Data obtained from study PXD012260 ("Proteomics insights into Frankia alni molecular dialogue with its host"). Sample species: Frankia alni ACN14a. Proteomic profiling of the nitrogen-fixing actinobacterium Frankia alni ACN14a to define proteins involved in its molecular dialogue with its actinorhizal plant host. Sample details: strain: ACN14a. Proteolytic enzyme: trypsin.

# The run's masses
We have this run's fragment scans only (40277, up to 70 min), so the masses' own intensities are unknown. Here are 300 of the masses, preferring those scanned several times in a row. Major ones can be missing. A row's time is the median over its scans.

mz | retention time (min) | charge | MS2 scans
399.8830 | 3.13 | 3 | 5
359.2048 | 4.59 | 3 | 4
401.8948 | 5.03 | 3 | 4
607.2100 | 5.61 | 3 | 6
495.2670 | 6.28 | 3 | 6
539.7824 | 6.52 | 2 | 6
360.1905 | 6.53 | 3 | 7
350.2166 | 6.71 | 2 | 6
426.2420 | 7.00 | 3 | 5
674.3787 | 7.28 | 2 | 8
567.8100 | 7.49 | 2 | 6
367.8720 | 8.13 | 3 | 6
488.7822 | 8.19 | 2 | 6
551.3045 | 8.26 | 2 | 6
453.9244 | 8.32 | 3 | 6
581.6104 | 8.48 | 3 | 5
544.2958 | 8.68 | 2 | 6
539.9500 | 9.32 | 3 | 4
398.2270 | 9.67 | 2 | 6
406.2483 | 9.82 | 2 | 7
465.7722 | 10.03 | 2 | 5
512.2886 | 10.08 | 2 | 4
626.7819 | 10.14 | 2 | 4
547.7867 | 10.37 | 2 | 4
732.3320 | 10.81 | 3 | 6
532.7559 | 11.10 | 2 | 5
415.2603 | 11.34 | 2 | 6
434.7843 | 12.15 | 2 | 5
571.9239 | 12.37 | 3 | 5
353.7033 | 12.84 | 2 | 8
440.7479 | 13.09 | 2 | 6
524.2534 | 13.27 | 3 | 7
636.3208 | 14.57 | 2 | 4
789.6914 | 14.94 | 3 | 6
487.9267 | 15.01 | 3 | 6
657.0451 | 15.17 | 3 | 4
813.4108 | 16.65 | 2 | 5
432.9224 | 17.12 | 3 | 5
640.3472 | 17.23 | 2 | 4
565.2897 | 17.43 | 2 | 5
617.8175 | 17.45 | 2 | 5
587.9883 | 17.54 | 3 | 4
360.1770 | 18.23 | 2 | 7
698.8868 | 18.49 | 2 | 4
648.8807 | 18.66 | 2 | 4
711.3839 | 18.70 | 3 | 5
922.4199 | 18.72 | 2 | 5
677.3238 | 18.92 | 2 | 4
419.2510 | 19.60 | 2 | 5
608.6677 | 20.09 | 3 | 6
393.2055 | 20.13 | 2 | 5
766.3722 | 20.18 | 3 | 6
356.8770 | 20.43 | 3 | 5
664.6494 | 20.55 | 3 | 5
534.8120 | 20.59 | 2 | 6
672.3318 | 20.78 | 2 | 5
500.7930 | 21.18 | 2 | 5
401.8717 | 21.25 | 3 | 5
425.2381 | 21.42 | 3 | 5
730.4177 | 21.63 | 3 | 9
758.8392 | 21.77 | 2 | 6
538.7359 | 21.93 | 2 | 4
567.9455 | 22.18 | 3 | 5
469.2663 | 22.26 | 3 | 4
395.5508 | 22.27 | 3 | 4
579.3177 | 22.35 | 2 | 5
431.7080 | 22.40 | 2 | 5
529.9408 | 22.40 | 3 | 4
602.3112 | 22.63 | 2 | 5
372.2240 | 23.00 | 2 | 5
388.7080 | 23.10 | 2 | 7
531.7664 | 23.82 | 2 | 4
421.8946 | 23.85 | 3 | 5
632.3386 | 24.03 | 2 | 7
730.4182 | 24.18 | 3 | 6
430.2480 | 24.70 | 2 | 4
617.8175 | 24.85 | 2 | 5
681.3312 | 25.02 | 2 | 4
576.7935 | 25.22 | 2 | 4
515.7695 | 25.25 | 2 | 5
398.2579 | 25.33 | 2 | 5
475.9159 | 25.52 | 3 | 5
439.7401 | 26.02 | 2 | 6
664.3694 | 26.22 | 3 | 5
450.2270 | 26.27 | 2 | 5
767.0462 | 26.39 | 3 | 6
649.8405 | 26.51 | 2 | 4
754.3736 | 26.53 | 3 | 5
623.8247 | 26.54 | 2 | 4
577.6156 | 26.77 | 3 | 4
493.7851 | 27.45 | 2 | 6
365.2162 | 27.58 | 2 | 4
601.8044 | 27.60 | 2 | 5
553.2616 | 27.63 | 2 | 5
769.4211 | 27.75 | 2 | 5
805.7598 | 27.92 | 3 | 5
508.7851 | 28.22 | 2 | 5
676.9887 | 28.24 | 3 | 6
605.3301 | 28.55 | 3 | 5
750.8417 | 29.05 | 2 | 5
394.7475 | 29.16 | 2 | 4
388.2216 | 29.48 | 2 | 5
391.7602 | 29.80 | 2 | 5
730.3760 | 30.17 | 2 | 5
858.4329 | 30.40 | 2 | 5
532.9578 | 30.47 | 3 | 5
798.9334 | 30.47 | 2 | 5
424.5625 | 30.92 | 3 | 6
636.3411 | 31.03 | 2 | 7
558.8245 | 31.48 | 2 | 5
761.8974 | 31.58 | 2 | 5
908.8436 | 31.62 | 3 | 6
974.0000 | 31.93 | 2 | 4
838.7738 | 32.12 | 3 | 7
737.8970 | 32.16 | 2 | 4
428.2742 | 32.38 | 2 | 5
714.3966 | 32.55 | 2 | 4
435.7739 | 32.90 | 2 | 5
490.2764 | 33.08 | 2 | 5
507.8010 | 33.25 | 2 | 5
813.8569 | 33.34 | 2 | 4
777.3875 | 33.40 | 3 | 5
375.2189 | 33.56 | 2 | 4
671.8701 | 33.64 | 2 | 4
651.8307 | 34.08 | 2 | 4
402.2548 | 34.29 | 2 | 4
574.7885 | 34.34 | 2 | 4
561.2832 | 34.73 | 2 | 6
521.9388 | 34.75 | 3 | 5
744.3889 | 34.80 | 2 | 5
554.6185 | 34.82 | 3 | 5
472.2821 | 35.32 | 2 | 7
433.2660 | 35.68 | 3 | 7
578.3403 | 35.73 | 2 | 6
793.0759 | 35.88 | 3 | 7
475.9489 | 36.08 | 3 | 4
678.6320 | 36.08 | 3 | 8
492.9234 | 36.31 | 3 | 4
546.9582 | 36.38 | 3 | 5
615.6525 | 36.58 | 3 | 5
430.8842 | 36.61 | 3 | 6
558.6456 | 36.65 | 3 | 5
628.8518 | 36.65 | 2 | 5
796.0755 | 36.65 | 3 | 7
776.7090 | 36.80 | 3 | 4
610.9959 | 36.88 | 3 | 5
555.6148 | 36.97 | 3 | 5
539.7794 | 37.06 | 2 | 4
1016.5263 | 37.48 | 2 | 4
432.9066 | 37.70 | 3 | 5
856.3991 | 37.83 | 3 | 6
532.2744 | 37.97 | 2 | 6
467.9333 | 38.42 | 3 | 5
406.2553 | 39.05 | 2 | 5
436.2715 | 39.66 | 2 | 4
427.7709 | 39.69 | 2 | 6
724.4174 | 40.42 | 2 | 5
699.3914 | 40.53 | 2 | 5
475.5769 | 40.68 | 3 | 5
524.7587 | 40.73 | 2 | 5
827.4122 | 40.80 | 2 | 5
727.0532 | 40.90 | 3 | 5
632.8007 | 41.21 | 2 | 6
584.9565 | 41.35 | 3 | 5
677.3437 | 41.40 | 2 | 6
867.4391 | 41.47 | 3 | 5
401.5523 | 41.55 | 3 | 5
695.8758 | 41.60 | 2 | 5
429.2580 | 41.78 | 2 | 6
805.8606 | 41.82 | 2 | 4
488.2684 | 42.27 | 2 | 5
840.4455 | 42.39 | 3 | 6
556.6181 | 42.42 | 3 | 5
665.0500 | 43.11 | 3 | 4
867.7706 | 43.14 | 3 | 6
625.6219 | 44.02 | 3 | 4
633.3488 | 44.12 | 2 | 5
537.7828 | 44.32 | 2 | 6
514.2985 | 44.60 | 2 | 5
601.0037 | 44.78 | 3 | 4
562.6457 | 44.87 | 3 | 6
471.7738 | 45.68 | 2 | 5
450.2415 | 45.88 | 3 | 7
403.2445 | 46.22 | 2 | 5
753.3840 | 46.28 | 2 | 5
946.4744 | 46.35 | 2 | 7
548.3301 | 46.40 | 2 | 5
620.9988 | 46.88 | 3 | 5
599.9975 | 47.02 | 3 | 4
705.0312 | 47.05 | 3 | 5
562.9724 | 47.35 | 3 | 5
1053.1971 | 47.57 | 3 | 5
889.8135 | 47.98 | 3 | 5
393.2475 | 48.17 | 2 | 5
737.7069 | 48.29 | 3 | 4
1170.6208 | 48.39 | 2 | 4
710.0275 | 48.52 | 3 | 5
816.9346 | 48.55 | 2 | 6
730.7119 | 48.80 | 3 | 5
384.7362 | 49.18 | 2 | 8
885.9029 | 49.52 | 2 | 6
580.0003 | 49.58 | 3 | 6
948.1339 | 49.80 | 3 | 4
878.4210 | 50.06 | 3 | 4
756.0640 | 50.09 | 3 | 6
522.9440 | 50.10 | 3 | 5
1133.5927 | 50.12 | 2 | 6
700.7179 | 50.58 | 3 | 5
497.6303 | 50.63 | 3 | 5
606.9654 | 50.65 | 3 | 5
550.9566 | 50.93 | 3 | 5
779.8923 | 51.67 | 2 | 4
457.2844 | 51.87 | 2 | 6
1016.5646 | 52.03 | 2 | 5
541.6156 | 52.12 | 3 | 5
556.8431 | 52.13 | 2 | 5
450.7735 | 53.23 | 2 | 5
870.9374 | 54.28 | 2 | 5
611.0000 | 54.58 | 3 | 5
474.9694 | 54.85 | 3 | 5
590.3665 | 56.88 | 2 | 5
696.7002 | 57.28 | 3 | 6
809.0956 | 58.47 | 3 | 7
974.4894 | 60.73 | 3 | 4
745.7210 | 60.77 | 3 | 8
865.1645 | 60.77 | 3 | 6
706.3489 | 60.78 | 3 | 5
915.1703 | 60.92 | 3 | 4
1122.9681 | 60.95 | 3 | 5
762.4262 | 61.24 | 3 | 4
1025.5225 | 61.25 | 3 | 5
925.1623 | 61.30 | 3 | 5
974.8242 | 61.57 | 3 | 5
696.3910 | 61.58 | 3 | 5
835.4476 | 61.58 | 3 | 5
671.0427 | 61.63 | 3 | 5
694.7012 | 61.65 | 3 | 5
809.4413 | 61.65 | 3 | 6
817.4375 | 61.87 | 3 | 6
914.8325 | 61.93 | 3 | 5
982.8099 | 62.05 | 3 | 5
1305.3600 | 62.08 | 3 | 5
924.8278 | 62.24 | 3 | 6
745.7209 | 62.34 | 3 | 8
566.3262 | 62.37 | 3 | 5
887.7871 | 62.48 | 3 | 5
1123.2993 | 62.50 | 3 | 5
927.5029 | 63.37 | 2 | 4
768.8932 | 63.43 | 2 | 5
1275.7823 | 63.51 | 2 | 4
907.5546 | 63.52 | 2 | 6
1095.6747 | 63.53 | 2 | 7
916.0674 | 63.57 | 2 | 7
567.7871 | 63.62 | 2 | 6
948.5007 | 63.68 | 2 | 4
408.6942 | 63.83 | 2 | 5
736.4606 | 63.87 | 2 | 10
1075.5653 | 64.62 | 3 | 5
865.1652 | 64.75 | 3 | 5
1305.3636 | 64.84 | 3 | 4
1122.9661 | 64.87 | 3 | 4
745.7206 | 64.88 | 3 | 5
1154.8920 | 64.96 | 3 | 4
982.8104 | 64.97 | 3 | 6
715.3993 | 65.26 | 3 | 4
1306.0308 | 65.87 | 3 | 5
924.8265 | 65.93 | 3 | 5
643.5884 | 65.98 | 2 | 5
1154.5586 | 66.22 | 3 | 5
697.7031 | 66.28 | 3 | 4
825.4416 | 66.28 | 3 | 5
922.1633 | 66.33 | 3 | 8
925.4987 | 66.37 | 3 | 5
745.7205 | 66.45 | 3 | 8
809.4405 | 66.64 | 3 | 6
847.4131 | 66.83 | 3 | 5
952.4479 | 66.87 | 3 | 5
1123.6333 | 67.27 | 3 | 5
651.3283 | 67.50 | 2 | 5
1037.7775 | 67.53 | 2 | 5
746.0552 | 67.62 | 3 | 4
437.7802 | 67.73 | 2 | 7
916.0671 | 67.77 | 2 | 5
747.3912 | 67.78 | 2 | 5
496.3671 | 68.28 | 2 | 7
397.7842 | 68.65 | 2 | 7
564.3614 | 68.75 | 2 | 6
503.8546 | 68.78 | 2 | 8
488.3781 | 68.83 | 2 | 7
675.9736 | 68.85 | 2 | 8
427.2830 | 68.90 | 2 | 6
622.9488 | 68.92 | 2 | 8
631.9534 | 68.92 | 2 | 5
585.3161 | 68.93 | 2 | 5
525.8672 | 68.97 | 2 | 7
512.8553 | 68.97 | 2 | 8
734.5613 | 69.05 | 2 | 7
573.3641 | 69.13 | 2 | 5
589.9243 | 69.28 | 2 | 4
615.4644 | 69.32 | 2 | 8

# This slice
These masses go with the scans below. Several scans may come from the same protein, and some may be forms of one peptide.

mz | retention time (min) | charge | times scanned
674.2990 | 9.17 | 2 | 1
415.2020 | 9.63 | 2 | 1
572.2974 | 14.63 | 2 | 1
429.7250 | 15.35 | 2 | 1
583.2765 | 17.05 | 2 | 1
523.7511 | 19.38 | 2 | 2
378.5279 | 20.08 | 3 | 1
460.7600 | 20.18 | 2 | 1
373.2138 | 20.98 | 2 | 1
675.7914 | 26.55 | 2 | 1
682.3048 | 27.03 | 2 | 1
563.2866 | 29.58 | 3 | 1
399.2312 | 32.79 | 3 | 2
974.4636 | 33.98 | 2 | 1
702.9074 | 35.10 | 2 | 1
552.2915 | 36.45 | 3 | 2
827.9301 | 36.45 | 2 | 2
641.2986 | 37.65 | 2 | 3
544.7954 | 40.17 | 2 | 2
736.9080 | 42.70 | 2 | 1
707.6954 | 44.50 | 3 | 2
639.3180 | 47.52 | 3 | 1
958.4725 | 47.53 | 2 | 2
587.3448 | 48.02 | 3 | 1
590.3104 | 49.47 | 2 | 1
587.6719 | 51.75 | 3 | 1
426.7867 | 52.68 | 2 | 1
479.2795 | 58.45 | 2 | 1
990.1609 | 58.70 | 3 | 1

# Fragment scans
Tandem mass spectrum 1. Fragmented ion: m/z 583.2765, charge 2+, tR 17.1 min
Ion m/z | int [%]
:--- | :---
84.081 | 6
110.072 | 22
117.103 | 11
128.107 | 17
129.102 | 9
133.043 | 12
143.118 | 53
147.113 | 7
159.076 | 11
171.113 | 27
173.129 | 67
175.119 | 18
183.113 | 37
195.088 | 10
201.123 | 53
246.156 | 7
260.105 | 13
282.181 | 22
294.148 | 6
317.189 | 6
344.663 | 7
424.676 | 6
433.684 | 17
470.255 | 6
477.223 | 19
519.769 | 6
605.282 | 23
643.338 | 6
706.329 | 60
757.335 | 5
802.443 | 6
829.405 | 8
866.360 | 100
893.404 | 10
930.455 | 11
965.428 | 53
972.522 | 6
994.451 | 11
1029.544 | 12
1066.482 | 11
Potential peptides:
  VTVC[Carbamidomethyl]TQC[Carbamidomethyl]AAR (99%)
Source protein: Uncharacterized protein (FRAAL0946, Q0RS53)
Ions assigned:
- immonium C(cam), 133.043
- a2, 173.129
- y1, 175.119
- b2-H2O, 183.113
- b2, 201.123
- y2, 246.156
- int. VC[Carbamidomethyl], 260.105
- b3-H2O, 282.181
- y6-H2O^2+, 344.663
- y7-H2O^2+, 424.676
- y7^2+, 433.684
- y4, 477.223
- y5, 605.282
- y6, 706.329
- y7, 866.360
- y8, 965.428
- y9, 1066.482

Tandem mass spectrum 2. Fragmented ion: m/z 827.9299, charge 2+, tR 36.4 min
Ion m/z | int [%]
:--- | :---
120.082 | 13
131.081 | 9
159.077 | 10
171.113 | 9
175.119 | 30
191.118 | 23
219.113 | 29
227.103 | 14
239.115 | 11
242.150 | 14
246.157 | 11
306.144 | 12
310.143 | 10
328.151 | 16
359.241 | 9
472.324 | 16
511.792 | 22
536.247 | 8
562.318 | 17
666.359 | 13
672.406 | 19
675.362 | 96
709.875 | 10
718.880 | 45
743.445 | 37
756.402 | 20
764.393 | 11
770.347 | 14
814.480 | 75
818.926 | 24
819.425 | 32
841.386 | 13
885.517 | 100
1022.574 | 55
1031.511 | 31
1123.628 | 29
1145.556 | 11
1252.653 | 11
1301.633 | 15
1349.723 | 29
Potential peptides:
  AFSPETHAAAAEIIAR (99%)
Source protein: NADH-quinone oxidoreductase chain E (NADH dehydrogenase I, chain E) (NDH-1, chain E) (nuoE, Q0RRW4)
Ions assigned:
- immonium F, 120.082
- y1, 175.119
- a2, 191.118
- b2, 219.113
- int. PE, 227.103
- int. TH, 239.115
- y2, 246.157
- b3, 306.144
- int. PET-H2O, 310.143
- int. PET, 328.151
- y3, 359.241
- y4, 472.324
- y10^2+, 511.792
- int. PETHA, 536.247
- y11^2+, 562.318
- y13-H2O^2+, 666.359
- y6, 672.406
- y13^2+, 675.362
- y14-H2O^2+, 709.875
- y14^2+, 718.880
- y7, 743.445
- b7, 770.347
- y8, 814.480
- prec-H2O^2+, 818.926
- prec-NH3^2+, 819.425
- b8, 841.386
- y9, 885.517
- y10, 1022.574
- y11, 1123.628
- y13, 1349.723

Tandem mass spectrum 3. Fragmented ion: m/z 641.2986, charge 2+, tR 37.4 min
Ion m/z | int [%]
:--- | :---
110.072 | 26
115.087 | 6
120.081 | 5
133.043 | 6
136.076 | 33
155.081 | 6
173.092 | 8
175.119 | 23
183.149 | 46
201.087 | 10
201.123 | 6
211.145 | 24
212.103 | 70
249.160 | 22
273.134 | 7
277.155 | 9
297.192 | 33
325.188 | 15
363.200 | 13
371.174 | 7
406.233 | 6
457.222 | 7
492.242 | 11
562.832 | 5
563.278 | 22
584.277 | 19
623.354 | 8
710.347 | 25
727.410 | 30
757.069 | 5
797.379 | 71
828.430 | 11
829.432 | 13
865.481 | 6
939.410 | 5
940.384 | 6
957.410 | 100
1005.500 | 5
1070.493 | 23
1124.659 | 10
Potential peptides:
  GGPLC[Carbamidomethyl]SFAETSR (99%)
Source protein: NADH-quinone oxidoreductase chain E (NADH dehydrogenase I, chain E) (NDH-1, chain E) (nuoE, Q0RRW4)
Ions assigned:
- immonium F, 120.081
- immonium C(cam), 133.043
- int. GP, 155.081
- int. AE-CO, 173.092
- y1, 175.119
- int. PL-CO, 183.149
- int. AE, 201.087
- int. PL, 211.145
- b3, 212.103
- a4, 297.192
- b4, 325.188
- y3, 363.200
- int. PLC[Carbamidomethyl], 371.174
- y4, 492.242
- y5, 563.278
- y10^2+, 584.277
- y6, 710.347
- y7, 797.379
- y8-NH3, 940.384
- y8, 957.410
- y9, 1070.493

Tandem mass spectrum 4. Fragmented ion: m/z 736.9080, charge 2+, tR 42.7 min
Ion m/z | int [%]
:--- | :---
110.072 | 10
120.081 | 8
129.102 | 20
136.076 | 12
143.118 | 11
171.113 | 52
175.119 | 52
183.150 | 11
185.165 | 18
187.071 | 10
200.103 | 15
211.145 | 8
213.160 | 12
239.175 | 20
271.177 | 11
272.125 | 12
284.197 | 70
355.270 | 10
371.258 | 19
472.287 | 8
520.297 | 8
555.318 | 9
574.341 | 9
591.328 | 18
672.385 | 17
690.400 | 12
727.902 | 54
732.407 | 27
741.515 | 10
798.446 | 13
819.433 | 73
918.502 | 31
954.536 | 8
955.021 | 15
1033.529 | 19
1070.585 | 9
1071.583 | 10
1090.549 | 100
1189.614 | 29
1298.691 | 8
Potential peptides:
  VALVGDVSGTSGALAR (99%)
Source protein: Small ribosomal subunit biogenesis GTPase RsgA (rsgA, Q0RD33)
Ions assigned:
- a2, 143.118
- b2, 171.113
- y1, 175.119
- int. LV-CO, 185.165
- int. LV, 213.160
- int. VGD, 272.125
- b3, 284.197
- b6, 555.318
- prec-H2O^2+, 727.902
- y8, 732.407
- y9, 819.433
- y10, 918.502
- y11, 1033.529
- y12, 1090.549
- y13, 1189.614
- b15, 1298.691

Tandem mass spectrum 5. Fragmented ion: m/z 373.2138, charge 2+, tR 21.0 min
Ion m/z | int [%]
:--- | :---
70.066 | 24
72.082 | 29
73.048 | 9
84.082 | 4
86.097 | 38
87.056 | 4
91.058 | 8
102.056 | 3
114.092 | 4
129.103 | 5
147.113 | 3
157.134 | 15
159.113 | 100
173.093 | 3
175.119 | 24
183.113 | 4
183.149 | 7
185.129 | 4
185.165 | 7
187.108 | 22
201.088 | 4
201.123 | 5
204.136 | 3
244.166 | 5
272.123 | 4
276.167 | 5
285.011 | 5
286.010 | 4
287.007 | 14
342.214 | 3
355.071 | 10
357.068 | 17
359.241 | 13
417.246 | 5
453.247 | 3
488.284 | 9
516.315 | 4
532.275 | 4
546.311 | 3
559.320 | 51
Potential peptides:
  SVAEALR (90%)
Source protein: Delta-aminolevulinic acid dehydratase (hemB, Q0RS14)
Ions assigned:
- immonium V, 72.082
- immonium L/I, 86.097
- immonium E, 102.056
- int. AL-CO, 157.134
- a2, 159.113
- int. AE-CO, 173.093
- y1, 175.119
- int. AL, 185.129
- b2, 187.108
- int. AE, 201.088
- int. AEA, 272.123
- y3-NH3, 342.214
- y3, 359.241
- y4, 488.284
- y5, 559.320

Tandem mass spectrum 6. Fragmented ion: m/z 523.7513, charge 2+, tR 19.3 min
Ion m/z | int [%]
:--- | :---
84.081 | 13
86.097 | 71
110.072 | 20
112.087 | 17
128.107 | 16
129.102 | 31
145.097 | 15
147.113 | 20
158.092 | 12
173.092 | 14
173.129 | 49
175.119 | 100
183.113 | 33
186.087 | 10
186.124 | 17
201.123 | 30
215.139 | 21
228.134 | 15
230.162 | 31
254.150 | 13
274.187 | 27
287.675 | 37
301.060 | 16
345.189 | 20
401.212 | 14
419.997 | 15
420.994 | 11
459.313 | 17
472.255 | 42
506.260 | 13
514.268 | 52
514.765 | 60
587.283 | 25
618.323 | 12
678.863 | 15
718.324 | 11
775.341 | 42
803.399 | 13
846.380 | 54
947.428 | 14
Potential peptides:
  VTAGMDAPER (99%)
Source protein: Uncharacterized protein (FRAAL0946, Q0RS53)
Ions assigned:
- immonium R-NH3, 112.087
- int. TA-CO, 145.097
- y1-NH3, 158.092
- int. TA, 173.092
- a2, 173.129
- y1, 175.119
- b2-H2O, 183.113
- b2, 201.123
- b3-H2O, 254.150
- y3, 401.212
- y4, 472.255
- y5, 587.283
- y6, 718.324
- y7, 775.341
- y8, 846.380
- y9, 947.428

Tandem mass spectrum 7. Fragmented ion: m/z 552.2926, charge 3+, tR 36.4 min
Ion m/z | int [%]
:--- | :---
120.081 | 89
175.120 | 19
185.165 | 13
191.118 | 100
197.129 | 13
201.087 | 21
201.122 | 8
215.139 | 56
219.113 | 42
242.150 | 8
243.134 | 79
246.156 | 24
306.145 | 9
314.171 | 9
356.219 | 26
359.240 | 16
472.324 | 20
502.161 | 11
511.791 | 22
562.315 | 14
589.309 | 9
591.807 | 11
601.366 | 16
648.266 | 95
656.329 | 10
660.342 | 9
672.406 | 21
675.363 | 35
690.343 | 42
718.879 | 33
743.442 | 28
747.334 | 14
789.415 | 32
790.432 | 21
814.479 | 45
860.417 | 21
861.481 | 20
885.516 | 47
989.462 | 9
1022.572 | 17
Same neutral mass as scan 2, at another charge and at about the same time. Shared peaks include that scan's y7, y8, y9, y10, y10^2+, y11^2+, y13^2+ and y14^2+.
Potential peptides:
  AFSPETHAAAAEIIAR (99%)
Source protein: NADH-quinone oxidoreductase chain E (NADH dehydrogenase I, chain E) (NDH-1, chain E) (nuoE, Q0RRW4)
Ions assigned:
- immonium F, 120.081
- y1, 175.120
- a2, 191.118
- int. AE, 201.087
- int. EI-CO, 215.139
- b2, 219.113
- int. EI, 243.134
- y2, 246.156
- b3, 306.145
- int. AEI, 314.171
- int. EII, 356.219
- y3, 359.240
- y4, 472.324
- y10^2+, 511.791
- y11^2+, 562.315
- y5, 601.366
- y6, 672.406
- y13^2+, 675.363
- y14^2+, 718.879
- y7, 743.442
- y8, 814.479
- y9, 885.516
- y10, 1022.572

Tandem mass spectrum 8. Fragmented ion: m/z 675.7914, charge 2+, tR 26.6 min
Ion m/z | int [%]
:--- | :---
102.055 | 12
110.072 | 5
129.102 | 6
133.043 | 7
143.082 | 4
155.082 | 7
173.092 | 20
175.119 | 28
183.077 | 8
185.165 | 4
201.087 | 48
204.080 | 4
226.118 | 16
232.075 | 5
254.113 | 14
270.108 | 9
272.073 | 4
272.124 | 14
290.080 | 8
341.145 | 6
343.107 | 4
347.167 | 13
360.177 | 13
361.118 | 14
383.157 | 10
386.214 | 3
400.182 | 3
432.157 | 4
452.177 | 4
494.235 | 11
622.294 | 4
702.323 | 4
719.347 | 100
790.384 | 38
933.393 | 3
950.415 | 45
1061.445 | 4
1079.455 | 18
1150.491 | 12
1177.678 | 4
Potential peptides:
  EAAEC[Carbamidomethyl]APQFGDR (99%)
Source protein: Delta-aminolevulinic acid dehydratase (hemB, Q0RS14)
Ions assigned:
- a1, 102.055
- immonium C(cam), 133.043
- int. AA, 143.082
- a2, 173.092
- y1, 175.119
- b2-H2O, 183.077
- b2, 201.087
- int. C[Carbamidomethyl]A-CO, 204.080
- int. PQ, 226.118
- int. C[Carbamidomethyl]A, 232.075
- b3-H2O, 254.113
- b3, 272.124
- int. EC[Carbamidomethyl], 290.080
- int. AEC[Carbamidomethyl]-H2O, 343.107
- y3, 347.167
- y6^2+, 360.177
- int. AEC[Carbamidomethyl], 361.118
- b4-H2O, 383.157
- int. AAEC[Carbamidomethyl], 432.157
- y4, 494.235
- y5, 622.294
- y6-NH3, 702.323
- y6, 719.347
- y7, 790.384
- y8-NH3, 933.393
- y8, 950.415
- b10, 1061.445
- y9, 1079.455
- y10, 1150.491

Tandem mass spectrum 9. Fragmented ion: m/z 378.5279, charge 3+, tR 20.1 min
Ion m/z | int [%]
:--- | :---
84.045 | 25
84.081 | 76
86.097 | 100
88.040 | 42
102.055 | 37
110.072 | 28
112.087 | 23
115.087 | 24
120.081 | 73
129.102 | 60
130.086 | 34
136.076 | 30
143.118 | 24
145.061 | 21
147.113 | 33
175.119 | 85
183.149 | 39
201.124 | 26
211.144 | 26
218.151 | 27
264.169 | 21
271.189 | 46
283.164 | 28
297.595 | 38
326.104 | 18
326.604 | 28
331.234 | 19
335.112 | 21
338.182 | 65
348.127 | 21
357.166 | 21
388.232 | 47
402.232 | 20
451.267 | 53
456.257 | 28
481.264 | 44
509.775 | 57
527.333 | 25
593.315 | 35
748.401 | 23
Potential peptides:
  DGGRPAELYR (99%)
Source protein: DNA hydrolase (FRAAL0511, Q0RTB5)
Ions assigned:
- immonium E-H2O, 84.045
- immonium L/I, 86.097
- a1, 88.040
- immonium E, 102.055
- immonium R-NH3, 112.087
- immonium Y, 136.076
- a2, 145.061
- y1, 175.119
- y2, 338.182
- y3, 451.267
- y8^2+, 481.264
- y9^2+, 509.775
- y6, 748.401

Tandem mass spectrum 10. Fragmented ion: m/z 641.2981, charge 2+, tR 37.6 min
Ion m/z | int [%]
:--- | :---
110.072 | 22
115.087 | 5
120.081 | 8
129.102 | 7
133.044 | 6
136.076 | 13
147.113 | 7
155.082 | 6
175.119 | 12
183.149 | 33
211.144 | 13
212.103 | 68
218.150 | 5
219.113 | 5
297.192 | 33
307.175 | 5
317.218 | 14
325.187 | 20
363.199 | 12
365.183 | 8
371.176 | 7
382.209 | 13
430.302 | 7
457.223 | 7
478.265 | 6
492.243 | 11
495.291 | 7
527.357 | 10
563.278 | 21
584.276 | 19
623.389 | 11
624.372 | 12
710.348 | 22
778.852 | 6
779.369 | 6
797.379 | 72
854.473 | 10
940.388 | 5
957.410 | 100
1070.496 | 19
The same precursor as scan 3 and at about the same time. Shared peaks include scan 3's y3, y4, y5, y6, y7, y8, y9 and y10^2+.
Potential peptides:
  GGPLC[Carbamidomethyl]SFAETSR (99%)
Source protein: NADH-quinone oxidoreductase chain E (NADH dehydrogenase I, chain E) (NDH-1, chain E) (nuoE, Q0RRW4)
Ions assigned:
- immonium F, 120.081
- immonium C(cam), 133.044
- int. GP, 155.082
- y1, 175.119
- int. PL-CO, 183.149
- int. PL, 211.144
- b3, 212.103
- int. FA, 219.113
- a4, 297.192
- b4-H2O, 307.175
- b4, 325.187
- y3, 363.199
- int. PLC[Carbamidomethyl], 371.176
- y4, 492.243
- y5, 563.278
- y10^2+, 584.276
- y6, 710.348
- y7-H2O, 779.369
- y7, 797.379
- y8-NH3, 940.388
- y8, 957.410
- y9, 1070.496

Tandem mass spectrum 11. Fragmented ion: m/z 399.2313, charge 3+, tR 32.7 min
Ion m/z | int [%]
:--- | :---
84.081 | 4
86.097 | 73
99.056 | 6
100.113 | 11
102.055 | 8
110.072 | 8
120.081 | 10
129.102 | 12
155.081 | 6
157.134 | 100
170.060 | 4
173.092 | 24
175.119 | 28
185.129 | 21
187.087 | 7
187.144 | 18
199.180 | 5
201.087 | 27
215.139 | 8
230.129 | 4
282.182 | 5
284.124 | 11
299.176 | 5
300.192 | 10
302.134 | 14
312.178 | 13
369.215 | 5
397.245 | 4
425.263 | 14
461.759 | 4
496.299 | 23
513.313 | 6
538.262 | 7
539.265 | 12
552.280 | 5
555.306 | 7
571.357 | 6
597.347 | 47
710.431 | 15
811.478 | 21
Potential peptides:
  AIAETLTAIHR (99%)
Source protein: Delta-aminolevulinic acid dehydratase (hemB, Q0RS14)
Ions assigned:
- immonium L/I, 86.097
- immonium E, 102.055
- immonium H, 110.072
- int. TA-H2O, 155.081
- a2, 157.134
- int. TA, 173.092
- y1, 175.119
- b2, 185.129
- int. TL-CO, 187.144
- int. AE, 201.087
- int. TL, 215.139
- int. AET-H2O, 284.124
- y5^2+, 299.176
- int. AET, 302.134
- y2, 312.178
- y3, 425.263
- y8-H2O^2+, 461.759
- y4, 496.299
- y5, 597.347
- y6, 710.431
- y7, 811.478

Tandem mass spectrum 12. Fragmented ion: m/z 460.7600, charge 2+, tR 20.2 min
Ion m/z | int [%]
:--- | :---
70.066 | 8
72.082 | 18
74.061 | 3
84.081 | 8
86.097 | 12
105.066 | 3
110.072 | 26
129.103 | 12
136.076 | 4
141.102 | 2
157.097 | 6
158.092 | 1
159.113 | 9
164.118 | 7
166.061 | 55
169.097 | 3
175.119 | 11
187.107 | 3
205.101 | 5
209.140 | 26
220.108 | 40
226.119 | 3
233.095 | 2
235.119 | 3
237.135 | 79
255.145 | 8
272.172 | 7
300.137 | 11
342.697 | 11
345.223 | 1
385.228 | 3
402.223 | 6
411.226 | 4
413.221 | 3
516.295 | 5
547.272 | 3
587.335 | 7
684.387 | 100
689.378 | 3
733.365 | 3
Potential peptides:
  VHPAMIPR (98%)
Source protein: Homoserine dehydrogenase (hom, Q0RD95)
Ions assigned:
- immonium P, 70.066
- immonium V, 72.082
- immonium L/I, 86.097
- immonium H, 110.072
- int. PA-CO, 141.102
- y1-NH3, 158.092
- int. PA, 169.097
- y1, 175.119
- a2, 209.140
- int. HP, 235.119
- b2, 237.135
- y2-NH3, 255.145
- y2, 272.172
- int. PAM, 300.137
- y6^2+, 342.697
- y7^2+, 411.226
- int. PAMI, 413.221
- y4, 516.295
- y5, 587.335
- y6, 684.387

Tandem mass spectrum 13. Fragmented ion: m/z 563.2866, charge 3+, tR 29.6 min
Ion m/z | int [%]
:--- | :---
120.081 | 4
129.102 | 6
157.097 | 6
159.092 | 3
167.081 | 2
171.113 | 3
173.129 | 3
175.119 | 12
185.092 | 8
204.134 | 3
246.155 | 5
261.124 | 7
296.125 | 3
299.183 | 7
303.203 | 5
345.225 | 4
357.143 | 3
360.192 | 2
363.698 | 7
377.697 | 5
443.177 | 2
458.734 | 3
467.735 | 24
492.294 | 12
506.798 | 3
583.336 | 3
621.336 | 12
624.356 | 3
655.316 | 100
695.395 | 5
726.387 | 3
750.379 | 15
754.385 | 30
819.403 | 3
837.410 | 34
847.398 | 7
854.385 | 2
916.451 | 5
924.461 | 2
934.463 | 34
Potential peptides:
  AARPGSDVPSEEFVAR (99%)
Source protein: Iron sulphur protein (Putative secreted protein) (FRAAL4136, Q0RI93)
Ions assigned:
- immonium F, 120.081
- int. PS-CO, 157.097
- int. PS-H2O, 167.081
- int. VA, 171.113
- y1, 175.119
- int. PS, 185.092
- y2, 246.155
- b3, 299.183
- y3, 345.225
- int. PGSD, 357.143
- b8^2+, 377.697
- int. PSEE, 443.177
- y8-H2O^2+, 458.734
- y8^2+, 467.735
- y4, 492.294
- y5, 621.336
- b7, 655.316
- a8, 726.387
- y6, 750.379
- b8, 754.385
- y7-H2O, 819.403
- y7, 837.410
- y8-H2O, 916.451
- y8, 934.463

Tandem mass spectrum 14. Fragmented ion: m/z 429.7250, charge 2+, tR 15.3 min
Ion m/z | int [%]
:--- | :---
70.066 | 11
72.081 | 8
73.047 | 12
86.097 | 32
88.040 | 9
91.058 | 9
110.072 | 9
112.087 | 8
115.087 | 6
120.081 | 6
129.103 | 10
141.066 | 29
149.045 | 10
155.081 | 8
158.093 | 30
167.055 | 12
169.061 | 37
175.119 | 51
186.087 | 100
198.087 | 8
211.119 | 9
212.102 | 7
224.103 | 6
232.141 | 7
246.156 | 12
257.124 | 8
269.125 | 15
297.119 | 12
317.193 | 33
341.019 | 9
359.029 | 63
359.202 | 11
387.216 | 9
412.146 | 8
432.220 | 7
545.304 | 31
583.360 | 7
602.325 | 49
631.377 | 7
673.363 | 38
Potential peptides:
  ANAGDLAAR (90%)
Source protein: Homoserine dehydrogenase (hom, Q0RD95)
Ions assigned:
- immonium L/I, 86.097
- immonium D, 88.040
- immonium R-NH3, 112.087
- a2, 158.093
- b2-NH3, 169.061
- y1, 175.119
- b2, 186.087
- y2, 246.156
- b3, 257.124
- b4-NH3, 297.119
- y3, 317.193
- b5-NH3, 412.146
- y5, 545.304
- y6, 602.325
- y7, 673.363

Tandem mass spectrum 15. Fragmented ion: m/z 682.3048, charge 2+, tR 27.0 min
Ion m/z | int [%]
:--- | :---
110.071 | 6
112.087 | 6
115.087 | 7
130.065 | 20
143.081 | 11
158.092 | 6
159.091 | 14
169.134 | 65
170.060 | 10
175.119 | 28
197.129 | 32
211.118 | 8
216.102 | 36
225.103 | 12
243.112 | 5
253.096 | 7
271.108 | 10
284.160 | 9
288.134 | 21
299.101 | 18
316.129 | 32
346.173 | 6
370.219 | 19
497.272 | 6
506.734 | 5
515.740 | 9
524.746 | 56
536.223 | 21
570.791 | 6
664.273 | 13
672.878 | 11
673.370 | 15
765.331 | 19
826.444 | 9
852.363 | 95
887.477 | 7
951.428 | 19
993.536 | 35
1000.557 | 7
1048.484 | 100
Potential peptides:
  WEPVSTQGC[Carbamidomethyl]GSR (99%)
Source protein: DNA hydrolase (FRAAL0511, Q0RTB5)
Ions assigned:
- immonium R-NH3, 112.087
- y1-NH3, 158.092
- immonium W, 159.091
- int. PV-CO, 169.134
- y1, 175.119
- int. PV, 197.129
- int. PVS, 284.160
- a2, 288.134
- b2, 316.129
- y10-H2O^2+, 515.740
- y10^2+, 524.746
- y5, 536.223
- y7, 765.331
- y8, 852.363
- y9, 951.428
- y10, 1048.484
Probable co-eluting peptide: AAARPAYSVLSTR [z=2] - b2 143.081, b4 370.219, b9 887.477, y9 993.536, b10 1000.557

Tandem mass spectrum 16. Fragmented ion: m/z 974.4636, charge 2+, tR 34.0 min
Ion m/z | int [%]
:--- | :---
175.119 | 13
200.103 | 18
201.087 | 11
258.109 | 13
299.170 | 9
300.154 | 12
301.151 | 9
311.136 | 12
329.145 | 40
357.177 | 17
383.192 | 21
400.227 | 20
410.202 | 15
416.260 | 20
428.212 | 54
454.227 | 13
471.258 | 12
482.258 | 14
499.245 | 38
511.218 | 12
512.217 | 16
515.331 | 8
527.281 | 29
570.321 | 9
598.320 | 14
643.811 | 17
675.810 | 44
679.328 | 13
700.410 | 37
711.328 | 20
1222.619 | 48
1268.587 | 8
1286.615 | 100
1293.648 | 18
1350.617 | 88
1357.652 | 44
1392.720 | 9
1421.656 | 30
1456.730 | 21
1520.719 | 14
Potential peptides:
  AGAEVVAPSGM[Oxidation]M[Oxidation]DGQVGAIR (90%)
Source protein: Delta-aminolevulinic acid dehydratase (hemB, Q0RS14)
Ions assigned:
- y1, 175.119
- b3, 200.103
- int. AE, 201.087
- int. GAE, 258.109
- int. AEV, 300.154
- a4, 301.151
- b4-H2O, 311.136
- b4, 329.145
- int. GAEV, 357.177
- b5-H2O, 410.202
- y4, 416.260
- b5, 428.212
- y5, 515.331
- b6, 527.281
- a7, 570.321
- b7, 598.320
- y13-CH4SO^2+, 643.811
- y13^2+, 675.810
- y14-CH4SO^2+, 679.328
- y7, 700.410
- y14^2+, 711.328
- y13-CH4SO, 1286.615
- y13, 1350.617
- y14-CH4SO, 1357.652
- y14, 1421.656
- y15, 1520.719

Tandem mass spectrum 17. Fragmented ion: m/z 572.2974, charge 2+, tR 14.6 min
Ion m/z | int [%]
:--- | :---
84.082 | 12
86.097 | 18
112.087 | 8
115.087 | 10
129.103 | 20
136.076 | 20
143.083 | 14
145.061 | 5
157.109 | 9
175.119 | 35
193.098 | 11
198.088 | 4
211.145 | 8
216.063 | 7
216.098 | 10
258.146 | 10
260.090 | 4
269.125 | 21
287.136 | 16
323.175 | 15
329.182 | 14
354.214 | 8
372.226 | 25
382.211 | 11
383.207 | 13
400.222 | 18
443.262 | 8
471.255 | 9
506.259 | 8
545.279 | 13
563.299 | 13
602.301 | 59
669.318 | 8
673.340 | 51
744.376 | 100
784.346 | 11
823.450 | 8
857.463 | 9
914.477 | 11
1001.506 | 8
Potential peptides:
  AASGIAAGGGAGAGR (99%)
Source protein: Iron sulphur protein (Putative secreted protein) (FRAAL4136, Q0RI93)
Ions assigned:
- immonium L/I, 86.097
- immonium R-NH3, 112.087
- a2, 115.087
- b2, 143.083
- y1-H2O, 157.109
- y1, 175.119
- int. ASG-H2O, 198.088
- int. ASG, 216.098
- int. SGI, 258.146
- b4-H2O, 269.125
- b4, 287.136
- int. ASGI, 329.182
- a5, 372.226
- b5-H2O, 382.211
- b5, 400.222
- a6, 443.262
- b6, 471.255
- y7, 545.279
- prec-H2O^2+, 563.299
- y8, 602.301
- y9, 673.340
- y10, 744.376
- y11, 857.463
- y12, 914.477
- y13, 1001.506
Probable co-eluting peptide: SGDTDYTTER [z=2] - b2 145.061, b3 260.090, y4 506.259, y5 669.318, y6 784.346

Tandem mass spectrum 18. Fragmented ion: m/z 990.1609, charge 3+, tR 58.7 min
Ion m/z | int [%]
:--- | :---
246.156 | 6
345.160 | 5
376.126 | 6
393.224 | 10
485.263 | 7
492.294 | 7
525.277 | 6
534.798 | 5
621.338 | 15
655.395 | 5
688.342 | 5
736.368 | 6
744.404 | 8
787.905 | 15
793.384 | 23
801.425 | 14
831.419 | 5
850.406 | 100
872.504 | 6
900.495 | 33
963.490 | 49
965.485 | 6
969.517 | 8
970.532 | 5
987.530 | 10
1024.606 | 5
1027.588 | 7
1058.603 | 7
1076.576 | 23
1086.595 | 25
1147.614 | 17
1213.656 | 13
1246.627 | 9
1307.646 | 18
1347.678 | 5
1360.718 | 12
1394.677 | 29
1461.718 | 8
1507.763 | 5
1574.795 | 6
Potential peptides:
  RPVGDYLVSVC[Carbamidomethyl]TNLSC[Carbamidomethyl]ALLGGDEVFAR (99%)
Source protein: NADH-quinone oxidoreductase chain E (NADH dehydrogenase I, chain E) (NDH-1, chain E) (nuoE, Q0RRW4)
Ions assigned:
- y2, 246.156
- int. C[Carbamidomethyl]AL, 345.160
- y3, 393.224
- b9-H2O^2+, 485.263
- y4, 492.294
- b5, 525.277
- b10-H2O^2+, 534.798
- y5, 621.338
- b6, 688.342
- y6, 736.368
- b14^2+, 787.905
- y7, 793.384
- b7, 801.425
- b15^2+, 831.419
- y8, 850.406
- a8, 872.504
- b8, 900.495
- y9, 963.490
- b9-H2O, 969.517
- b9, 987.530
- a10, 1058.603
- y10, 1076.576
- b10, 1086.595
- y11, 1147.614
- b11, 1246.627
- y12, 1307.646
- b12, 1347.678
- y13, 1394.677
- b13, 1461.718
- y14, 1507.763
- b14, 1574.795

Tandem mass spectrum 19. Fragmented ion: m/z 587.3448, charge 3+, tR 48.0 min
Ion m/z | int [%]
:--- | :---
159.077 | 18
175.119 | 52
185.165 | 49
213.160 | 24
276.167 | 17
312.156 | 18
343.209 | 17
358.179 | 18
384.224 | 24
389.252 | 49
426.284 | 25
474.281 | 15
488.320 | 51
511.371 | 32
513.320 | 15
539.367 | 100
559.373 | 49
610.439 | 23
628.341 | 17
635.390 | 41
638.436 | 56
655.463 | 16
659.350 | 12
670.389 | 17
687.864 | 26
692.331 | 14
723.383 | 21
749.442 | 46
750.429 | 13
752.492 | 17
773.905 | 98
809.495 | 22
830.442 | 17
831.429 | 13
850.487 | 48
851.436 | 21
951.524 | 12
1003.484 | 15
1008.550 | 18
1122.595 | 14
Potential peptides:
  RVLGIVNGTTNFVLTR (99%)
Source protein: Homoserine dehydrogenase (hom, Q0RD95)
Ions assigned:
- int. GT, 159.077
- y1, 175.119
- int. VL-CO, 185.165
- int. VL, 213.160
- y2, 276.167
- int. GIVN, 384.224
- y3, 389.252
- b4, 426.284
- y4, 488.320
- a5, 511.371
- b5, 539.367
- a6, 610.439
- b12-NH3^2+, 628.341
- y5, 635.390
- b6, 638.436
- b8, 809.495
- y7, 850.487
- y8, 951.524
- y9, 1008.550
- y10, 1122.595

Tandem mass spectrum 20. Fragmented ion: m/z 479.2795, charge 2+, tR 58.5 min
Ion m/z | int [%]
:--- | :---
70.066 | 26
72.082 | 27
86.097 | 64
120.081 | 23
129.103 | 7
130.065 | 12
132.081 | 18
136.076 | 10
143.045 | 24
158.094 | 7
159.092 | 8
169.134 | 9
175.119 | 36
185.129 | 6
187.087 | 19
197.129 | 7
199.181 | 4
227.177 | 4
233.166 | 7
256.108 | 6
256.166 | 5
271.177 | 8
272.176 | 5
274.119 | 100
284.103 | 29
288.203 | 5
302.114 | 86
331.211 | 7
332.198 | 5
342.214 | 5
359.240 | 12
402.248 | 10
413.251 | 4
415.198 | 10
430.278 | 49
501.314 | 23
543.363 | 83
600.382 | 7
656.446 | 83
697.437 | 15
Potential peptides:
  DWLLAALR (99%)
Source protein: Homoserine dehydrogenase (hom, Q0RD95)
Ions assigned:
- immonium L/I, 86.097
- y1-NH3, 158.094
- immonium W, 159.092
- y1, 175.119
- int. LA, 185.129
- int. LL-CO, 199.181
- int. LL, 227.177
- int. LAA, 256.166
- y2-NH3, 271.177
- a2, 274.119
- b2-H2O, 284.103
- y2, 288.203
- b2, 302.114
- y3-NH3, 342.214
- y3, 359.240
- y4-NH3, 413.251
- b3, 415.198
- y4, 430.278
- y5, 543.363
- y6, 656.446

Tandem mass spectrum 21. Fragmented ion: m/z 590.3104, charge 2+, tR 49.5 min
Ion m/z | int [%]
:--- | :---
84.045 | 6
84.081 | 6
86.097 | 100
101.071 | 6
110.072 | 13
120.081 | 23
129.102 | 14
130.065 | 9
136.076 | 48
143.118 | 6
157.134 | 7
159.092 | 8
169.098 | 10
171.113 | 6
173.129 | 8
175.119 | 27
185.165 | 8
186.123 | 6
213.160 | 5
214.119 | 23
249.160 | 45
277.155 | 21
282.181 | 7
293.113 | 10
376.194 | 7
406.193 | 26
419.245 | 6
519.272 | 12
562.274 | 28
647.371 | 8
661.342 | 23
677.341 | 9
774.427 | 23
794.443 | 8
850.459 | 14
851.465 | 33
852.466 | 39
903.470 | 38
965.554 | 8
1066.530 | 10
Potential peptides:
  IYELVWNSR (99%)
Source protein: DNA hydrolase (FRAAL0511, Q0RTB5)
Ions assigned:
- immonium E-H2O, 84.045
- immonium L/I, 86.097
- immonium Y, 136.076
- immonium W, 159.092
- y1, 175.119
- int. LV-CO, 185.165
- int. LV, 213.160
- a2, 249.160
- b2, 277.155
- int. YE, 293.113
- y3, 376.194
- b3, 406.193
- y4, 562.274
- y5, 661.342
- y6, 774.427
- y7, 903.470
- y8, 1066.530

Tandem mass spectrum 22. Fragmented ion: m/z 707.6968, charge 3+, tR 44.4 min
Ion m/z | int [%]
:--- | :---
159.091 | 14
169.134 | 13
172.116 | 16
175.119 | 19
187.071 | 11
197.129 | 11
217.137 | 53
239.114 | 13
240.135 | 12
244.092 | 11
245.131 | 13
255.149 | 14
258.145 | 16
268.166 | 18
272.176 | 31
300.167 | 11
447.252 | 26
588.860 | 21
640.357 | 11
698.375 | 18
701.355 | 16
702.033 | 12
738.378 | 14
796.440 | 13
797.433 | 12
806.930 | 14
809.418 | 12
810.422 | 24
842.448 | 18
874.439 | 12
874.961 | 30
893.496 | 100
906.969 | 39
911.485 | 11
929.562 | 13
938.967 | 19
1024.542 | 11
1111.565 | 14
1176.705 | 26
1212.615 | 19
Potential peptides:
  EGVDQPVALTSMPGVVQHTR (90%)
Source protein: Delta-aminolevulinic acid dehydratase (hemB, Q0RS14)
Ions assigned:
- y1, 175.119
- b2, 187.071
- a3, 258.145
- int. PVA, 268.166
- y8^2+, 447.252
- y5, 640.357
- y7, 796.440
- y8, 893.496
- y9, 1024.542
- y10, 1111.565
- y11, 1212.615

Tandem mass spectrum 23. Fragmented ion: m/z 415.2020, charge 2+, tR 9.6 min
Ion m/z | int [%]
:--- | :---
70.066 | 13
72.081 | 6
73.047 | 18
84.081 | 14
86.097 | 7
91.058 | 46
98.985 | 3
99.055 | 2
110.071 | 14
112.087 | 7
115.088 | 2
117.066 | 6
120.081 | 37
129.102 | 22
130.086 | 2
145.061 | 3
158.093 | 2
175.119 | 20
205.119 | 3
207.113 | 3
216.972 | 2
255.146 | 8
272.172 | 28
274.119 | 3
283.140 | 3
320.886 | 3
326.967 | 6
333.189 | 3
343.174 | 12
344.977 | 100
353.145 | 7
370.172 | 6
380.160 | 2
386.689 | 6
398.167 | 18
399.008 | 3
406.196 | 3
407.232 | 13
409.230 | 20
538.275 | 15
Potential peptides:
  GSFEHPR (99%)
Source protein: Protein kinase domain-containing protein (FRAAL6482, Q0RBS9)
Ions assigned:
- immonium P, 70.066
- immonium H, 110.071
- immonium R-NH3, 112.087
- a2, 117.066
- immonium F, 120.081
- b2, 145.061
- y1-NH3, 158.093
- y1, 175.119
- y2-NH3, 255.146
- y2, 272.172
- b3-H2O, 274.119
- y5^2+, 343.174
- y6^2+, 386.689
- prec-H2O^2+, 406.196
- y3, 409.230
- y4, 538.275

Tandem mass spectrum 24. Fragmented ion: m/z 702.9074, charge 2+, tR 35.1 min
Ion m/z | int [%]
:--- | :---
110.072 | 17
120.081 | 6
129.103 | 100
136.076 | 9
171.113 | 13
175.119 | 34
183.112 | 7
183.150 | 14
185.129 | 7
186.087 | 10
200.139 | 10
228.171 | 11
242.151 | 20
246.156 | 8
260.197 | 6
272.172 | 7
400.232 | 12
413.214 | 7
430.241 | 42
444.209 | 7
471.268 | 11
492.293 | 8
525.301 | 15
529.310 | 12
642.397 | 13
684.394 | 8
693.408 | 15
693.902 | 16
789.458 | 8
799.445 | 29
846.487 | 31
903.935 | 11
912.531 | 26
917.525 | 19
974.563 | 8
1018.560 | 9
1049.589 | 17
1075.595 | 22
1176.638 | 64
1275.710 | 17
Potential peptides:
  KVTGTAGFLVPTGR at M+1 (99%)
Source protein: DNA hydrolase (FRAAL0511, Q0RTB5)
Ions assigned:
- immonium F, 120.081
- y1, 175.119
- b2, 228.171
- y4-NH3, 413.214
- y4, 430.241
- y5, 529.310
- y6, 642.397
- prec-H2O^2+, 693.408
- prec-NH3^2+, 693.902
- y7, 789.458
- y8, 846.487
- y9, 917.525
- b10, 974.563
- y10, 1018.560
- y11, 1075.595
- y12, 1176.638
- y13, 1275.710

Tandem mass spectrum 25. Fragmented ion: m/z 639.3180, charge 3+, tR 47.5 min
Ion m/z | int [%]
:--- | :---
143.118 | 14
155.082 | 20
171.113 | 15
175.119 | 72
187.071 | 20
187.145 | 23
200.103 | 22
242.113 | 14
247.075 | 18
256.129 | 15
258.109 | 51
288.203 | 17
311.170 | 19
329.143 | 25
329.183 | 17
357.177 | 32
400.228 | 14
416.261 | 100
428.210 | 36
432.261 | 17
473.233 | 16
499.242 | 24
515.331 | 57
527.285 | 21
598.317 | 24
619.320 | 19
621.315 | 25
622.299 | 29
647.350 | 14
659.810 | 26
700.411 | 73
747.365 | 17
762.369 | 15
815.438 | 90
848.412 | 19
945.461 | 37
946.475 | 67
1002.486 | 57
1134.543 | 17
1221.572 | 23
Relative to scan 16, the neutral mass is about 31.98 Da lighter. Shared peaks include scan 16's b4, b5, b6, b7, y1, y4, y5 and y7. Moved by the same mass, divided by the ion's charge: that scan's y13^2+ to 659.810.
Potential peptides:
  AGAEVVAPSGMMDGQVGAIR (99%)
Source protein: Delta-aminolevulinic acid dehydratase (hemB, Q0RS14)
Ions assigned:
- int. VA-CO, 143.118
- int. VA, 171.113
- y1, 175.119
- b3, 200.103
- int. PSG, 242.113
- int. MD, 247.075
- int. APS, 256.129
- int. GAE, 258.109
- y2, 288.203
- b4, 329.143
- int. GAEV, 357.177
- y4, 416.261
- b5, 428.210
- y5, 515.331
- b6, 527.285
- b7, 598.317
- y13^2+, 659.810
- y7, 700.411
- y8, 815.438
- y9, 946.475
- y11, 1134.543
- y12, 1221.572

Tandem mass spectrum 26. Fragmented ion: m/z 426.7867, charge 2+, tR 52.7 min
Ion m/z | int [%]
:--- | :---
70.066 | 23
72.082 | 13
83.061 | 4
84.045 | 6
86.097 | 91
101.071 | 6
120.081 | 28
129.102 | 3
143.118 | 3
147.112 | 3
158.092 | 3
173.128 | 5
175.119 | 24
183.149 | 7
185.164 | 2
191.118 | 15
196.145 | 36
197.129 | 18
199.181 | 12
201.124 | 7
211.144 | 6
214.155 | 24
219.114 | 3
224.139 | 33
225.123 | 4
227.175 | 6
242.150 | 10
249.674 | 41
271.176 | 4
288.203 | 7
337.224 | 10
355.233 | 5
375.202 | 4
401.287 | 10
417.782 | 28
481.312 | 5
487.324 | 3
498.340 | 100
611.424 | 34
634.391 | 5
Potential peptides:
  QLLPLLR (99%)
Source protein: Protein kinase domain-containing protein (FRAAL6482, Q0RBS9)
Ions assigned:
- immonium P, 70.066
- immonium Q-NH3, 84.045
- immonium L/I, 86.097
- a1, 101.071
- y1-NH3, 158.092
- y1, 175.119
- int. LP-CO, 183.149
- int. LL-CO, 199.181
- int. LP, 211.144
- a2, 214.155
- b2-H2O, 224.139
- b2-NH3, 225.123
- int. LL, 227.175
- b2, 242.150
- y4^2+, 249.674
- y2-NH3, 271.176
- y2, 288.203
- b3-H2O, 337.224
- b3, 355.233
- y3, 401.287
- prec-H2O^2+, 417.782
- y4-NH3, 481.312
- y4, 498.340
- y5, 611.424

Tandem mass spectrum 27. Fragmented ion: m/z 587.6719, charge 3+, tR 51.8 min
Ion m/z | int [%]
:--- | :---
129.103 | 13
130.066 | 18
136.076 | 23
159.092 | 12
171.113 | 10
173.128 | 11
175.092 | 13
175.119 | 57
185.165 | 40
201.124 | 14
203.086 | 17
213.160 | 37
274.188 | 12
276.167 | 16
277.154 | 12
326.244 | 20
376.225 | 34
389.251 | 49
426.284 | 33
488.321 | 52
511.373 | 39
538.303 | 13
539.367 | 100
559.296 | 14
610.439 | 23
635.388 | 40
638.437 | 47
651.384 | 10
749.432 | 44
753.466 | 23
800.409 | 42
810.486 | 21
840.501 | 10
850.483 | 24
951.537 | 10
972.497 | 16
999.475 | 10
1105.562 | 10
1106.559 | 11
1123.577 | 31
Compared with scan 19, the neutral mass is about 0.98 Da heavier. The peaks in common include scan 19's b6, y1, y2, y3, y4, y5, y7 and y8. Shifted by that mass: scan 19's b8 to 810.486, y10 to 1123.577.
Potential peptides:
  RVLGIVN[Deamidated]GTTNFVLTR (99%)
Source protein: Homoserine dehydrogenase (hom, Q0RD95)
Ions assigned:
- int. LG, 171.113
- y1, 175.119
- int. VL-CO, 185.165
- int. VL, 213.160
- y2, 276.167
- y3, 389.251
- b4, 426.284
- y4, 488.321
- a5, 511.373
- b5, 539.367
- a6, 610.439
- y5, 635.388
- b6, 638.437
- y6, 749.432
- b7, 753.466
- b8, 810.486
- y7, 850.483
- y8, 951.537
- y10-H2O, 1105.562
- y10-NH3, 1106.559
- y10, 1123.577

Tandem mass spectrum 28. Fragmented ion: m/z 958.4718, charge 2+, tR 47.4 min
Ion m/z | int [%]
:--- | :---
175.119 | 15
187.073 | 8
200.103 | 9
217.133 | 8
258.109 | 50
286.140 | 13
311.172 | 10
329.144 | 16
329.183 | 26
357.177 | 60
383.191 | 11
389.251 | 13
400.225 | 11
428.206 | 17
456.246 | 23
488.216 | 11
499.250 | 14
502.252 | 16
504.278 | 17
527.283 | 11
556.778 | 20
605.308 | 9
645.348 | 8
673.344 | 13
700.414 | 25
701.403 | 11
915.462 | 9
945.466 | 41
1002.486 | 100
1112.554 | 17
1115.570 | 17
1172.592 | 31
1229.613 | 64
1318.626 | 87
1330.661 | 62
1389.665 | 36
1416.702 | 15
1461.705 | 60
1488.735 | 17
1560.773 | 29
The same neutral mass as scan 25, at another charge and at about the same time. Recurring here: scan 25's b3, b4, b6, y1 and y7.
Potential peptides:
  AGAEVVAPSGMMDGQVGAIR (90%)
Source protein: Delta-aminolevulinic acid dehydratase (hemB, Q0RS14)
Ions assigned:
- y1, 175.119
- b3, 200.103
- int. GAE, 258.109
- b4, 329.144
- int. GAEV, 357.177
- b6, 527.283
- y7, 700.414
- y13, 1318.626
- y14, 1389.665
- y15, 1488.735
Probable co-eluting peptide: VLHDAHPDLNPFTPFDQIDKAPEEK [z=3] - y4 502.252, b6 673.344, b10 1112.554, y12 1416.702

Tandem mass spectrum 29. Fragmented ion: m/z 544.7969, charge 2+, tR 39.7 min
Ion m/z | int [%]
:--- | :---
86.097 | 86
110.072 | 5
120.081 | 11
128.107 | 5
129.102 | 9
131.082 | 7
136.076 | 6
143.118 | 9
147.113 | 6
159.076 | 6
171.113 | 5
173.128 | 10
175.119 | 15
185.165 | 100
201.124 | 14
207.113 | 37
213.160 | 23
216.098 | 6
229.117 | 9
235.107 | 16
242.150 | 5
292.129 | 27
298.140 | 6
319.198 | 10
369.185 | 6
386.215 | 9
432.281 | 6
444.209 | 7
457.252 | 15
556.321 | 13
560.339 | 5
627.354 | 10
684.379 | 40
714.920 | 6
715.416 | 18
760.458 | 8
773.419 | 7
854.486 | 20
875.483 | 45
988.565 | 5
Potential peptides:
  SFGLGAVAPNR (99%)
Source protein: Small ribosomal subunit biogenesis GTPase RsgA (rsgA, Q0RD33)
Ions assigned:
- immonium L/I, 86.097
- immonium F, 120.081
- int. GL-CO, 143.118
- int. GL, 171.113
- y1, 175.119
- a2, 207.113
- b2, 235.107
- int. LGA, 242.150
- b3, 292.129
- y3-NH3, 369.185
- y3, 386.215
- y4, 457.252
- y5, 556.321
- y6, 627.354
- y7, 684.379
- y9, 854.486

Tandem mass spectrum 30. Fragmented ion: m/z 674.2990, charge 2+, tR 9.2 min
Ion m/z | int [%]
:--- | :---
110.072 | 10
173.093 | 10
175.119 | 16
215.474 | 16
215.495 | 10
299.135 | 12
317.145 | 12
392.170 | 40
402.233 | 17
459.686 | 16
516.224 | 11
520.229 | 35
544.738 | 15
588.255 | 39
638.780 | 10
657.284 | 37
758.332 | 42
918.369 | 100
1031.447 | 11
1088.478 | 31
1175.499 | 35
Potential peptides:
  ATSGIC[Carbamidomethyl]THQGC[Carbamidomethyl]R (99%)
Source protein: Iron sulphur protein (Putative secreted protein) (FRAAL4136, Q0RI93)
Ions assigned:
- immonium H, 110.072
- b2, 173.093
- y1, 175.119
- b4-H2O, 299.135
- b4, 317.145
- y3, 392.170
- y7^2+, 459.686
- y8^2+, 516.224
- y4, 520.229
- y9^2+, 544.738
- y10^2+, 588.255
- y11^2+, 638.780
- y5, 657.284
- y6, 758.332
- y7, 918.369
- y8, 1031.447
- y9, 1088.478
- y10, 1175.499

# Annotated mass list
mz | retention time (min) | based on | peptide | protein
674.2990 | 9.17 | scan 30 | ATSGIC[Carbamidomethyl]THQGC[Carbamidomethyl]R | Iron sulphur protein (Putative secreted protein) (Q0RI93)
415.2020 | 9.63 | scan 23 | GSFEHPR | Protein kinase domain-containing protein (Q0RBS9)
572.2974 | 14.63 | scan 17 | AASGIAAGGGAGAGR | Iron sulphur protein (Putative secreted protein) (Q0RI93)
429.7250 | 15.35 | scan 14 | ANAGDLAAR | hom
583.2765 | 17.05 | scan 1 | VTVC[Carbamidomethyl]TQC[Carbamidomethyl]AAR | Uncharacterized protein (Q0RS53)
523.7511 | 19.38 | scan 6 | VTAGMDAPER | Uncharacterized protein (Q0RS53)
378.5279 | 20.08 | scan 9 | DGGRPAELYR | DNA hydrolase (Q0RTB5)
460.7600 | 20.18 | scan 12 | VHPAMIPR | hom
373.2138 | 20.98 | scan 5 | SVAEALR | hemB
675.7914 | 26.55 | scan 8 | EAAEC[Carbamidomethyl]APQFGDR | hemB
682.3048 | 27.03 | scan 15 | WEPVSTQGC[Carbamidomethyl]GSR | DNA hydrolase (Q0RTB5)
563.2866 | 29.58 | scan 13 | AARPGSDVPSEEFVAR | Iron sulphur protein (Putative secreted protein) (Q0RI93)
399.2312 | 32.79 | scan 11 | AIAETLTAIHR | hemB
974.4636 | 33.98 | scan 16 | AGAEVVAPSGM[Oxidation]M[Oxidation]DGQVGAIR | hemB
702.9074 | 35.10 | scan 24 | KVTGTAGFLVPTGR at M+1 | DNA hydrolase (Q0RTB5)
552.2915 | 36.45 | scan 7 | AFSPETHAAAAEIIAR | nuoE
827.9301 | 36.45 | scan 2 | AFSPETHAAAAEIIAR | nuoE
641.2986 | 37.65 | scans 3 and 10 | GGPLC[Carbamidomethyl]SFAETSR | nuoE
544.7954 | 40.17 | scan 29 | SFGLGAVAPNR | rsgA
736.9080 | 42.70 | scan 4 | VALVGDVSGTSGALAR | rsgA
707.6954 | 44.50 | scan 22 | EGVDQPVALTSMPGVVQHTR | hemB
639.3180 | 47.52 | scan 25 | AGAEVVAPSGMMDGQVGAIR | hemB
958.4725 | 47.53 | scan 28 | AGAEVVAPSGMMDGQVGAIR | hemB
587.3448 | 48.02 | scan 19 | RVLGIVNGTTNFVLTR | hom
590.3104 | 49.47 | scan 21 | IYELVWNSR | DNA hydrolase (Q0RTB5)
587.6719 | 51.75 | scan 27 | RVLGIVN[Deamidated]GTTNFVLTR | hom
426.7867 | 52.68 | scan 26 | QLLPLLR | Protein kinase domain-containing protein (Q0RBS9)
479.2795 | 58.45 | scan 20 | DWLLAALR | hom
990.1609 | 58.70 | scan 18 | RPVGDYLVSVC[Carbamidomethyl]TNLSC[Carbamidomethyl]ALLGGDEVFAR | nuoE

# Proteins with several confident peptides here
- Scans 1 and 6: 2 peptides of Uncharacterized protein (FRAAL0946, Q0RS53). These scans cover residues 9-18 and 77-86 of its 120 residues.
- Scans 2, 3, 7, 10 and 18: 3 peptides of NADH-quinone oxidoreductase chain E (NADH dehydrogenase I, chain E) (NDH-1, chain E) (nuoE, Q0RRW4). These scans cover residues 3-18, 74-100 and 168-179 of its 257 residues.
- Scans 4 and 29: 2 peptides of Small ribosomal subunit biogenesis GTPase RsgA (rsgA, Q0RD33). These scans cover residues 41-56 and 226-236 of its 294 residues.
- Scans 5, 8, 11, 16, 22, 25 and 28: 5 peptides of Delta-aminolevulinic acid dehydratase (hemB, Q0RS14). These scans cover residues 19-38, 139-158, 188-199, 209-215 and 277-287 of its 309 residues.
- Scans 9, 15, 21 and 24: 4 peptides of DNA hydrolase (FRAAL0511, Q0RTB5). These scans cover residues 167-178, 220-228, 237-250 and 255-264 of its 283 residues.
- Scans 12, 14, 19, 20 and 27: 4 peptides of Homoserine dehydrogenase (hom, Q0RD95). These scans cover residues 21-29, 85-92, 150-165 and 262-269 of its 427 residues.
- Scans 13, 17 and 30: 3 peptides of Iron sulphur protein (Putative secreted protein) (FRAAL4136, Q0RI93). These scans cover residues 40-55, 114-128 and 227-238 of its 296 residues.
- Scans 23 and 26: 2 peptides of Protein kinase domain-containing protein (FRAAL6482, Q0RBS9). These scans cover residues 22-28 and 280-286 of its 408 residues.